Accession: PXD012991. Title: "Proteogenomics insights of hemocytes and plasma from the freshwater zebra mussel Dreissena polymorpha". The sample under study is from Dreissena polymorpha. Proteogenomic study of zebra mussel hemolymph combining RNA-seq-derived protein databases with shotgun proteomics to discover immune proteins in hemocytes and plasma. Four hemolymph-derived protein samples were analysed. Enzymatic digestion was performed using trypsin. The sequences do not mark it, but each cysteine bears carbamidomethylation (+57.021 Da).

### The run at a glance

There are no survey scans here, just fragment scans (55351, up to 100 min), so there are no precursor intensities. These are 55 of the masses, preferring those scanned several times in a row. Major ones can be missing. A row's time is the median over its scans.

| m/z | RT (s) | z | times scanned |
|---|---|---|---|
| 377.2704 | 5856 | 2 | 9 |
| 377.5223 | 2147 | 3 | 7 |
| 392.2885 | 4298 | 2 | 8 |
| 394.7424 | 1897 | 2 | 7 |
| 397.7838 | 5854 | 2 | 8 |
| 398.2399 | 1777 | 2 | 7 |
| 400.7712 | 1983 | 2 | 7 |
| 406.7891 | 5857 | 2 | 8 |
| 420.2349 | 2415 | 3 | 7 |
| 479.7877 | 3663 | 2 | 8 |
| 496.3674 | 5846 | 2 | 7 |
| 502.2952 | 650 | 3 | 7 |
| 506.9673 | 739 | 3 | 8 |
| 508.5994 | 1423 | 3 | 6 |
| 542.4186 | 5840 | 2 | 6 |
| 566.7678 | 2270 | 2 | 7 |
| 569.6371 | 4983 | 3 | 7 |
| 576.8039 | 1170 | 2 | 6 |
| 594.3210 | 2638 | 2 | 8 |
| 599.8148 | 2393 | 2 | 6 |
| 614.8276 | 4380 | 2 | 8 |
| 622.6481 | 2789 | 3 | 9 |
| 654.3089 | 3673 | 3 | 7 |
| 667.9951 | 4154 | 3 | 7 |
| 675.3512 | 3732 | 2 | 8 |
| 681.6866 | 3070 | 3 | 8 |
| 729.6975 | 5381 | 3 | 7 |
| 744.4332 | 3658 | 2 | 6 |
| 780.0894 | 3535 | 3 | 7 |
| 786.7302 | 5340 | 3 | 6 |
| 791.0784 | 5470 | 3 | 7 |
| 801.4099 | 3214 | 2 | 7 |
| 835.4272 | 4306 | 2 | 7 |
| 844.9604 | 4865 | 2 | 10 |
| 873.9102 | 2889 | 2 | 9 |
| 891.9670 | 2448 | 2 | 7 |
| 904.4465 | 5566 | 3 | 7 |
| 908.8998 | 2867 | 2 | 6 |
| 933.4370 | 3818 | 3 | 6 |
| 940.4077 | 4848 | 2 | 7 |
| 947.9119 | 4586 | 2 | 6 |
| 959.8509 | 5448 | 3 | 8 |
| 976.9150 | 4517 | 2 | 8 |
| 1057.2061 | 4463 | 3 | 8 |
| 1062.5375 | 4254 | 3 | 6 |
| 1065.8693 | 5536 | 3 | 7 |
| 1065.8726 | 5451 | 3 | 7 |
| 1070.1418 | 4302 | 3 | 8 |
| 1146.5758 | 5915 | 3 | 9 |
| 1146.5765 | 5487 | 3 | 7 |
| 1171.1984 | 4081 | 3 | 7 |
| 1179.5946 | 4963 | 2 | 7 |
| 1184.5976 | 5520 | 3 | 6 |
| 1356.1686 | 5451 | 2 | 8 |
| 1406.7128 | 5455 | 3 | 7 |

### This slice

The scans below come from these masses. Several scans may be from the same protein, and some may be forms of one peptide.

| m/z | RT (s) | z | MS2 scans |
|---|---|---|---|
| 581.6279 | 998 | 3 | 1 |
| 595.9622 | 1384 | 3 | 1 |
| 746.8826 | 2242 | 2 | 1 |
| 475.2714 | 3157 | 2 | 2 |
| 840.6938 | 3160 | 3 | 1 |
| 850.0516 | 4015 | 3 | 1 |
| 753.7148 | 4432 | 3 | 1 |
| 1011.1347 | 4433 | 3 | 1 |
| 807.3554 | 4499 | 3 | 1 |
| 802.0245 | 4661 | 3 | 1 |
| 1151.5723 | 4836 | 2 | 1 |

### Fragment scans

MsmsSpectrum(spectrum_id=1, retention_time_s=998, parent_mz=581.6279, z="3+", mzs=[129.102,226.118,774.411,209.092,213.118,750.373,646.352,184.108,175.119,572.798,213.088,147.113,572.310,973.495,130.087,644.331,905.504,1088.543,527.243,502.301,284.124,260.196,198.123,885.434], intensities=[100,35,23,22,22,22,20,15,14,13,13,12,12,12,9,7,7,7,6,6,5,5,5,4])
Match: DKPDAKDAQGAGSGGGALK
ID confidence: 0.99
Not ruled out: n/a
Protein: RRM domain-containing protein (DPMN_128758, A0A9D4H026)
Peak labels: 129.102: y1-H2O | 130.087: y1-NH3 | 147.113: y1 | 213.088: PD internal | 226.118: b2-H2O | 260.196: y2 | 284.124: PDA internal | 502.301: y6 | 527.243: b5 | 572.310: y7-NH3 | 644.331: y15^2 | 646.352: y8 | 750.373: y17^2 | 774.411: y10 | 885.434: y11-NH3 | 973.495: y12 | 1088.543: y13

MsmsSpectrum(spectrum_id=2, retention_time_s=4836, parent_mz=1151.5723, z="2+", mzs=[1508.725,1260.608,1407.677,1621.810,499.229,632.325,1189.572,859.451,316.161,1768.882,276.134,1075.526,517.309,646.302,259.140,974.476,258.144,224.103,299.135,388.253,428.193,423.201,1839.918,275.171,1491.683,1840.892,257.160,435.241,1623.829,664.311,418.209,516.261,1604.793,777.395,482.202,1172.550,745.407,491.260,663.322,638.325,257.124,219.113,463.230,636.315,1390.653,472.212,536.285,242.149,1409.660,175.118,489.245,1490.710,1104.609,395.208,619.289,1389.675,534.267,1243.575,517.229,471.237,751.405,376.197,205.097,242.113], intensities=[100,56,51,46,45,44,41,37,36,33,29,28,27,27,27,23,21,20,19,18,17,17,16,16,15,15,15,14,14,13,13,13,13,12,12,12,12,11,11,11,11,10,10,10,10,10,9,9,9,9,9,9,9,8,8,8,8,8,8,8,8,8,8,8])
Match: SK(carb)GFAFITFANTDNIDEIQK
ID confidence: 0.90
Not ruled out: n/a
Protein: RRM domain-containing protein (DPMN_128758, A0A9D4H026)
Peak labels: 205.097: GF internal | 219.113: FA internal | 242.113: b2-NH3 | 242.149: IQ internal | 257.160: y2-H2O | 258.144: y2-NH3 | 259.140: b2 | 275.171: y2 | 276.134: GFA internal | 299.135: b3-NH3 | 316.161: b3 | 376.197: K(carb)GF internal | 388.253: y3 | 423.201: GFAF internal | 463.230: b4 | 516.261: b5-H2O | 534.267: b5 | 632.325: y5 | 663.322: b6-H2O | 664.311: b6-NH3 | 745.407: y6 | 777.395: b7-NH3 | 859.451: y7 | 974.476: y8 | 1075.526: y9 | 1172.550: y10-NH3 | 1189.572: y10 | 1243.575: y11-NH3 | 1260.608: y11 | 1389.675: y12-H2O | 1390.653: y12-NH3 | 1407.677: y12 | 1490.710: y13-H2O | 1491.683: y13-NH3 | 1508.725: y13 | 1604.793: y14-NH3 | 1621.810: y14 | 1768.882: y15 | 1839.918: y16

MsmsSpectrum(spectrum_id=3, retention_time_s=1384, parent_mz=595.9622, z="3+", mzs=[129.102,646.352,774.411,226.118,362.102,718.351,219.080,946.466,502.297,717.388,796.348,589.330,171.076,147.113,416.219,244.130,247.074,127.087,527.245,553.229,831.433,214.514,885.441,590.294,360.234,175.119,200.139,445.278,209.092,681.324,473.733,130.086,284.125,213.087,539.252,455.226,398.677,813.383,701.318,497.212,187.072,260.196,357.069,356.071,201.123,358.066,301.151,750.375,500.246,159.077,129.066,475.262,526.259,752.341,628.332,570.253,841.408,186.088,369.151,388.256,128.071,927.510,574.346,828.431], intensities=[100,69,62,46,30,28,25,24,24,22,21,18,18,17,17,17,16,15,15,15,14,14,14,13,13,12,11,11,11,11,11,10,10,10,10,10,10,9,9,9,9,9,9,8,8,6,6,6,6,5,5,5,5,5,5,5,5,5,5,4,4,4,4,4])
Relative to scan 1, the neutral mass is about 43.00 Da heavier. Recurring here: scan 1's b5, y1, y2, y6, y8 and y10.
Match: DKPDAK(carb)DAQGAGSGGGALK
ID confidence: 0.85
Not ruled out: none of these [0.15]
Protein: RRM domain-containing protein (DPMN_128758, A0A9D4H026)
Peak labels: 129.066: GA internal | 129.102: y1-H2O | 130.086: y1-NH3 | 147.113: y1 | 159.077: DA-CO internal | 186.088: QG internal | 187.072: DA internal | 213.087: PD internal | 226.118: b2-H2O | 244.130: b2 | 260.196: y2 | 284.125: PDA internal | 388.256: y4 | 398.677: b7-NH3^2 | 445.278: y5 | 455.226: PDAK(carb) internal | 502.297: y6 | 527.245: b5 | 570.253: PDAK(carb)D internal | 589.330: y7 | 590.294: precursor-NH3^3 | 646.352: y8 | 681.324: b6-NH3 | 717.388: y9 | 774.411: y10 | 796.348: b7-NH3 | 813.383: b7 | 885.441: y11-NH3

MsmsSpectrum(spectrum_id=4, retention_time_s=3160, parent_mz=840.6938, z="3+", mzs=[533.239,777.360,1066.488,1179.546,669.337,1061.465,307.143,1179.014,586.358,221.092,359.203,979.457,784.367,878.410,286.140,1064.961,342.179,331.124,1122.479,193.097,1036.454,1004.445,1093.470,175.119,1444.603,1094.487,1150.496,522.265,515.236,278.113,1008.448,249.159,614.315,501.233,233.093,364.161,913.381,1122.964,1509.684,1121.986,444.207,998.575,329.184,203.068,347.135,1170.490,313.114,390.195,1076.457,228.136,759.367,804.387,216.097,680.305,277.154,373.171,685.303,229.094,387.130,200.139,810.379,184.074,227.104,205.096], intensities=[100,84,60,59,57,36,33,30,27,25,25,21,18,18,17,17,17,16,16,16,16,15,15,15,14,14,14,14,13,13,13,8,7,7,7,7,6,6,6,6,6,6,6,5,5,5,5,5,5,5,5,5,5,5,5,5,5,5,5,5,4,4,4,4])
Match: YGGGGGGGGGGRGD(me)YGYGGYDFYPSR
ID confidence: 0.55
Not ruled out: YGGGGGGGGGGR(me)GDYGYGGYDFYPSR [0.30]; none of these [0.15]
The doubt is over which residue is modified.
Protein: RRM domain-containing protein (DPMN_128758, A0A9D4H026)
Peak labels (first sequence): 175.119: y1 | 193.097: a2 | 221.092: b2 | 229.094: GGGG internal | 278.113: b3 | 342.179: y3-NH3 | 359.203: y3 | 522.265: y4 | 669.337: y5 | 784.367: y6 | 1004.445: y8 | 1036.454: y20^2 | 1061.465: y9 | 1064.961: y21^2 | 1076.457: b14 | 1093.470: y22^2 | 1121.986: y23^2 | 1150.496: y24^2 | 1170.490: y25-NH3^2 | 1179.014: y25^2 | 1444.603: y12

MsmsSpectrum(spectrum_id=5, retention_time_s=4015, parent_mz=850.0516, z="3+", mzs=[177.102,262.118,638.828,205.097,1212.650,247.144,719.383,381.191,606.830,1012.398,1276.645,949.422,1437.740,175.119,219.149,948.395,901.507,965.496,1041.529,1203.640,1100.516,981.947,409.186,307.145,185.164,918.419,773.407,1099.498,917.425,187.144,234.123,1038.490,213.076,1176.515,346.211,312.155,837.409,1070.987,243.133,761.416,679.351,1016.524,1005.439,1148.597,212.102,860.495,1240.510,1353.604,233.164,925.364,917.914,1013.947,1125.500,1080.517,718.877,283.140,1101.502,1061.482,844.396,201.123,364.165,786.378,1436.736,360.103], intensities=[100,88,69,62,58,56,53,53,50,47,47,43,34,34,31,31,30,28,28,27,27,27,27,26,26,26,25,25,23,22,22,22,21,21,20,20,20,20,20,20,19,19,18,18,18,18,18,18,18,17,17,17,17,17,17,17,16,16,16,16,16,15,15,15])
Match: GFGFIEFDDEDPVDKCNLM(ox)RK
ID confidence: 0.90
Not ruled out: n/a
Protein: RRM domain-containing protein (DPMN_128758, A0A9D4H026)
Peak labels: 177.102: a2 | 205.097: b2 | 234.123: a3 | 262.118: b3 | 312.155: DPV internal | 360.103: DDE internal | 381.191: a4 | 409.186: b4 | 606.830: y10-CH4SO^2 | 638.828: y10^2 | 773.407: y6-CH4SO | 837.409: y6 | 901.507: y7-CH4SO | 917.425: y15-CH4SO^2 | 949.422: y15^2 | 965.496: y7 | 981.947: y16-CH4SO^2 | 1005.439: y16-NH3^2 | 1013.947: y16^2 | 1016.524: y8-CH4SO | 1061.482: y17-H2O^2 | 1080.517: y8 | 1212.650: y10-CH4SO | 1276.645: y10

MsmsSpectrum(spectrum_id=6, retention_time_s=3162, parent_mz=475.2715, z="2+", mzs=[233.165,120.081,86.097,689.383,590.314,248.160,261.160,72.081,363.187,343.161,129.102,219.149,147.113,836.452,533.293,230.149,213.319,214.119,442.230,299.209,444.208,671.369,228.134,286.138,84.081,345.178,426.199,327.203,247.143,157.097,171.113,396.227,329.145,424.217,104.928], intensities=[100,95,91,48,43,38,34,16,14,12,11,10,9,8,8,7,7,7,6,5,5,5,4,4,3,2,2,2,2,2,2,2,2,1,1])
Match: LFVGGLDTK
ID confidence: 0.99
Not ruled out: n/a
Protein: RRM domain-containing protein (DPMN_128758, A0A9D4H026)
Peak labels: 72.081: imm. V | 84.081: imm. K-NH3 | 86.097: imm. L/I | 120.081: imm. F | 129.102: y1-H2O | 147.113: y1 | 157.097: VG internal | 171.113: GL internal | 214.119: VGG internal | 219.149: FV-CO internal | 228.134: GGL internal | 230.149: y2-H2O | 233.165: a2 | 247.143: FV internal | 248.160: y2 | 261.160: b2 | 286.138: GLD internal | 327.203: VGGL internal | 343.161: GGLD internal | 345.178: y3-H2O | 363.187: y3 | 533.293: y5 | 590.314: y6 | 671.369: y7-H2O | 689.383: y7 | 836.452: y8

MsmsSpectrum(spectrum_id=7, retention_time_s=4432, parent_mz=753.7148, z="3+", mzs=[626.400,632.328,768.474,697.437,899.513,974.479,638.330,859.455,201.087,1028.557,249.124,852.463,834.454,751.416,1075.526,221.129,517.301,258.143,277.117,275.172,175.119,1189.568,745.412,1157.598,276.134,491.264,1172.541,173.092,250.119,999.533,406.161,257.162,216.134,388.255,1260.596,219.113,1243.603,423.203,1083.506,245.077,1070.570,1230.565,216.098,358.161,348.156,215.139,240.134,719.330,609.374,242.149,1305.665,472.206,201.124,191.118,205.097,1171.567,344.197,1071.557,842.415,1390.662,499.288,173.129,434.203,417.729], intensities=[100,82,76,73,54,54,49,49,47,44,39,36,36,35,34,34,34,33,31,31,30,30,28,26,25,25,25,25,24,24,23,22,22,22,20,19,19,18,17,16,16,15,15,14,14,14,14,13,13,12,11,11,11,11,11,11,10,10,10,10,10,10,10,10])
Relative to scan 2, the neutral mass is about 43.01 Da lighter. The peaks in common include that scan's y3, y5, y6, y7, y8, y9, y10 and y11. Shifted by that mass: scan 2's b2 to 216.134, b5 to 491.264.
Match: SKGFAFITFANTDNIDEIQK
ID confidence: 0.99
Not ruled out: n/a
Protein: RRM domain-containing protein (DPMN_128758, A0A9D4H026)
Peak labels: 191.118: FA-CO internal | 205.097: GF internal | 215.139: IT internal | 216.098: NT internal | 216.134: b2 | 219.113: FA internal | 221.129: TF-CO internal | 242.149: IQ internal | 245.077: DE internal | 249.124: TF internal | 257.162: y2-H2O | 258.143: y2-NH3 | 275.172: y2 | 276.134: GFA internal | 358.161: IDE internal | 388.255: y3 | 417.729: b8-H2O^2 | 423.203: GFAF internal | 434.203: TFAN internal | 472.206: NIDE internal | 491.264: b5 | 499.288: y4-H2O | 517.301: y4 | 632.328: y5 | 638.330: b6 | 745.412: y6 | 751.416: b7 | 834.454: b8-H2O | 852.463: b8 | 859.455: y7 | 974.479: y8 | 999.533: b9 | 1070.570: b10 | 1075.526: y9 | 1171.567: y10-H2O | 1172.541: y10-NH3 | 1189.568: y10 | 1260.596: y11 | 1390.662: y12-NH3

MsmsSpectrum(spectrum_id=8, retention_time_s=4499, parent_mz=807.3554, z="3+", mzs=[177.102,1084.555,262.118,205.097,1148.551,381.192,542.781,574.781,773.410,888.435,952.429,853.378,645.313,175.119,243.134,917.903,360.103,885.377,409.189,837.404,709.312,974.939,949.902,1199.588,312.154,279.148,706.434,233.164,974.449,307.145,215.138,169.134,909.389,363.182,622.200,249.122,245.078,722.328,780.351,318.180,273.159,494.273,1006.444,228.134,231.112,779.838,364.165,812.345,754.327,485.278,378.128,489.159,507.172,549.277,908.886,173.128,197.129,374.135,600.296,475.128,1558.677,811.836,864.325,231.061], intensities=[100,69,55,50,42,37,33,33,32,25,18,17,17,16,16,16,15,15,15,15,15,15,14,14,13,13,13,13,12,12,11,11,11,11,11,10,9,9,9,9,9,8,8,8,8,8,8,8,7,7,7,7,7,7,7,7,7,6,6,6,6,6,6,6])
Against scan 5, this peptide measures about 128.09 Da lighter. The peaks in common include scan 5's b2, b3 and b4. Shifted by that mass, divided by the ion's charge: scan 5's y6 to 709.312 (y5 here), y7 to 837.404 (y6 here), y8 to 952.429 (y7 here), y10 to 1148.551 (y9 here), y10^2 to 574.781 (y9^2 here).
Match: GFGFIEFDDEDPVDKCNLM(ox)R
ID confidence: 0.99
Not ruled out: n/a
Protein: RRM domain-containing protein (DPMN_128758, A0A9D4H026)
Peak labels: 169.134: PV-CO internal | 175.119: y1 | 177.102: a2 | 197.129: PV internal | 205.097: b2 | 215.138: IE-CO internal | 228.134: NL internal | 231.061: DD internal | 243.134: IE internal | 245.078: DE internal | 262.118: b3 | 312.154: DPV internal | 318.180: GFI internal | 360.103: DDE internal | 378.128: FDD internal | 381.192: a4 | 409.189: b4 | 475.128: DDED internal | 507.172: EFDD internal | 542.781: y9-CH4SO^2 | 549.277: y4 | 574.781: y9^2 | 645.313: y5-CH4SO | 709.312: y5 | 722.328: y12-CH4SO^2 | 754.327: y12^2 | 773.410: y6-CH4SO | 779.838: y13-CH4SO^2 | 811.836: y13^2 | 812.345: y13^2+i | 837.404: y6 | 853.378: y14-CH4SO^2 | 885.377: y14^2 | 888.435: y7-CH4SO | 917.903: y15-CH4SO^2 | 949.902: y15^2 | 952.429: y7 | 1006.444: y16^2 | 1084.555: y9-CH4SO | 1148.551: y9 | 1199.588: y10-CH4SO | 1558.677: y13-CH4SO

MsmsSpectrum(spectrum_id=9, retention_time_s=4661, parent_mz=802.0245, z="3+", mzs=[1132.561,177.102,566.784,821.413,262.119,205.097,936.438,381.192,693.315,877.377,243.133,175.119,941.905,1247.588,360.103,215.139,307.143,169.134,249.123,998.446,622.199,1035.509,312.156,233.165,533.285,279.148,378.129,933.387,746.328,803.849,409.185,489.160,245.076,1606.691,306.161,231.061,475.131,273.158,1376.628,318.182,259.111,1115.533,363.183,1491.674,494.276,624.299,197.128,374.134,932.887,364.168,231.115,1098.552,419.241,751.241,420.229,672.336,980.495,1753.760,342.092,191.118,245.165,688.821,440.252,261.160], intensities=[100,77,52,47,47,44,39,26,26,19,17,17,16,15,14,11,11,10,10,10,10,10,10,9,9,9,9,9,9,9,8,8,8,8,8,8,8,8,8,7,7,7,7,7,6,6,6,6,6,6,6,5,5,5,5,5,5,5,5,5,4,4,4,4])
Against scan 8, the neutral mass is about 15.99 Da lighter. Shared peaks include scan 8's b2, b3, b4 and y1. Shifted by that mass: that scan's y4 to 533.285, y5 to 693.315, y6 to 821.413, y7 to 936.438, y9 to 1132.561.
Match: GFGFIEFDDEDPVDKCNLMR
ID confidence: 0.99
Not ruled out: n/a
Protein: RRM domain-containing protein (DPMN_128758, A0A9D4H026)
Peak labels: 169.134: PV-CO internal | 175.119: y1 | 177.102: a2 | 197.128: PV internal | 205.097: b2 | 215.139: IE-CO internal | 231.061: DD internal | 233.165: FI-CO internal | 243.133: IE internal | 245.076: DE internal | 261.160: FI internal | 262.119: b3 | 306.161: y2 | 312.156: DPV internal | 318.182: GFI internal | 342.092: DDE-H2O internal | 360.103: DDE internal | 378.129: FDD internal | 381.192: a4 | 409.185: b4 | 419.241: y3 | 440.252: PVDK internal | 475.131: DDED internal | 533.285: y4 | 566.784: y9^2 | 624.299: y10^2 | 688.821: y11^2 | 693.315: y5 | 746.328: y12^2 | 803.849: y13^2 | 821.413: y6 | 877.377: y14^2 | 932.887: y15-H2O^2 | 933.387: y15-NH3^2 | 936.438: y7 | 941.905: y15^2 | 998.446: y16^2 | 1035.509: y8 | 1115.533: y9-NH3 | 1132.561: y9 | 1247.588: y10 | 1376.628: y11 | 1491.674: y12 | 1606.691: y13 | 1753.760: y14

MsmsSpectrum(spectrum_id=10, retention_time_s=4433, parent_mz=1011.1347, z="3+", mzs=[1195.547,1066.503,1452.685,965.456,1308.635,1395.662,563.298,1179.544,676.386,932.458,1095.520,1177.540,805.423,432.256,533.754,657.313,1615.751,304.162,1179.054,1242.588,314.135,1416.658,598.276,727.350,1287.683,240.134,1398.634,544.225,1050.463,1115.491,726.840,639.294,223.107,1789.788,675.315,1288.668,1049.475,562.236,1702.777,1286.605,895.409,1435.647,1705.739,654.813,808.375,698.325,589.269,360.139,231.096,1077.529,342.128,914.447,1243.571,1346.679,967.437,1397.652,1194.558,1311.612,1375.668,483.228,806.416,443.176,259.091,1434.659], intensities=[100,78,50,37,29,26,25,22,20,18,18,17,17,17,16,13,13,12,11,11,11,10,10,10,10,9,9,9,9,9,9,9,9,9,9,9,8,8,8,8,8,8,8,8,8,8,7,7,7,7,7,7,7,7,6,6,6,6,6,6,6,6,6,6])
Match: TTEETLKEYFSSYGSIETCEIMKER
ID confidence: 0.99
Not ruled out: n/a
Protein: RRM domain-containing protein (DPMN_128758, A0A9D4H026)
Peak labels: 231.096: TE internal | 259.091: EE internal | 304.162: y2 | 314.135: b3-H2O | 342.128: TEE-H2O internal | 360.139: TEE internal | 432.256: y3 | 443.176: b4-H2O | 483.228: y7^2 | 533.754: y8^2 | 544.225: b5-H2O | 562.236: b5 | 563.298: y4 | 589.269: y9-H2O^2 | 598.276: y9^2 | 654.813: y10^2 | 657.313: b6-H2O | 675.315: b6 | 676.386: y5 | 726.840: y12^2 | 805.423: y6 | 808.375: y13^2 | 895.409: y15^2 | 914.447: b8-H2O | 932.458: b8 | 965.456: y7 | 1049.475: y8-NH3 | 1066.503: y8 | 1095.520: b9 | 1177.540: y9-H2O | 1179.054: y19^2 | 1195.547: y9 | 1242.588: b10 | 1308.635: y10 | 1311.612: b11-H2O | 1395.662: y11 | 1398.634: b12-H2O | 1416.658: b12 | 1434.659: y12-H2O | 1435.647: y12-NH3 | 1452.685: y12 | 1615.751: y13 | 1702.777: y14

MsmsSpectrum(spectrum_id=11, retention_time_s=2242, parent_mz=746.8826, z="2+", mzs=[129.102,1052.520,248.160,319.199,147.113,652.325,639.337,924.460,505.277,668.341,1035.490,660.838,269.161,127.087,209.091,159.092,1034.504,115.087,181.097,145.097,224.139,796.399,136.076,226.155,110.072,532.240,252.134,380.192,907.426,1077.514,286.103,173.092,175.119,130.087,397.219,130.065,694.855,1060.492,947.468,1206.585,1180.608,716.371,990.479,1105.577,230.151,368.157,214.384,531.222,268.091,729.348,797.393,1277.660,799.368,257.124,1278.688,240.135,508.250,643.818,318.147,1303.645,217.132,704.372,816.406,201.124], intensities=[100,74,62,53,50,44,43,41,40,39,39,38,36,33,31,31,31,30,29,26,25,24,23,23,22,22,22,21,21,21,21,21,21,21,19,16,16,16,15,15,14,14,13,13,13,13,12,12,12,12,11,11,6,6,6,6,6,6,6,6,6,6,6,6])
Match: ATPK(carb)QQQYWATK
ID confidence: 0.90
Not ruled out: n/a
Protein: RRM domain-containing protein (DPMN_128758, A0A9D4H026)
Peak labels: 129.102: y1-H2O | 130.087: y1-NH3 | 136.076: imm. Y | 145.097: a2 | 147.113: y1 | 159.092: imm. W | 173.092: b2 | 230.151: y2-H2O | 248.160: y2 | 252.134: b3-H2O | 257.124: QQ internal | 269.161: PK(carb) internal | 319.199: y3 | 397.219: PK(carb)Q internal | 505.277: y4 | 652.325: y10-NH3^2 | 660.838: y10^2 | 668.341: y5 | 796.399: y6 | 816.406: PK(carb)QQQY internal | 907.426: y7-NH3 | 924.460: y7 | 1034.504: y8-H2O | 1035.490: y8-NH3 | 1052.520: y8 | 1206.585: y9-NH3 | 1303.645: y10-NH3

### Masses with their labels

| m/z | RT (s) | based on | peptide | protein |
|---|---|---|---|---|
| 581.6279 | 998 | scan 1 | DKPDAKDAQGAGSGGGALK | RRM domain-containing protein (A0A9D4H026) |
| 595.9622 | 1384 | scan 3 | DKPDAK(carb)DAQGAGSGGGALK | RRM domain-containing protein (A0A9D4H026) |
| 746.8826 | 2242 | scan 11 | ATPK(carb)QQQYWATK | RRM domain-containing protein (A0A9D4H026) |
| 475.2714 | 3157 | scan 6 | LFVGGLDTK | RRM domain-containing protein (A0A9D4H026) |
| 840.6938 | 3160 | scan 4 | YGGGGGGGGGGRGD(me)YGYGGYDFYPSR (site uncertain) | RRM domain-containing protein (A0A9D4H026) |
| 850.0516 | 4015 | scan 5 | GFGFIEFDDEDPVDKCNLM(ox)RK | RRM domain-containing protein (A0A9D4H026) |
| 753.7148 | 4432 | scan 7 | SKGFAFITFANTDNIDEIQK | RRM domain-containing protein (A0A9D4H026) |
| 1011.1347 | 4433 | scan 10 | TTEETLKEYFSSYGSIETCEIMKER | RRM domain-containing protein (A0A9D4H026) |
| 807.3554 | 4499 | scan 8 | GFGFIEFDDEDPVDKCNLM(ox)R | RRM domain-containing protein (A0A9D4H026) |
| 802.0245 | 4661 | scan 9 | GFGFIEFDDEDPVDKCNLMR | RRM domain-containing protein (A0A9D4H026) |
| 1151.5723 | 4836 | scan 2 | SK(carb)GFAFITFANTDNIDEIQK | RRM domain-containing protein (A0A9D4H026) |

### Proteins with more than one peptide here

- Scans 1, 2, 3, 4, 5, 6, 7, 8, 9, 10 and 11: 8 peptides of RRM domain-containing protein (DPMN_128758, A0A9D4H026). These scans cover residues 22-55, 61-80, 96-107, 145-184 and 237-262 of its 279 residues.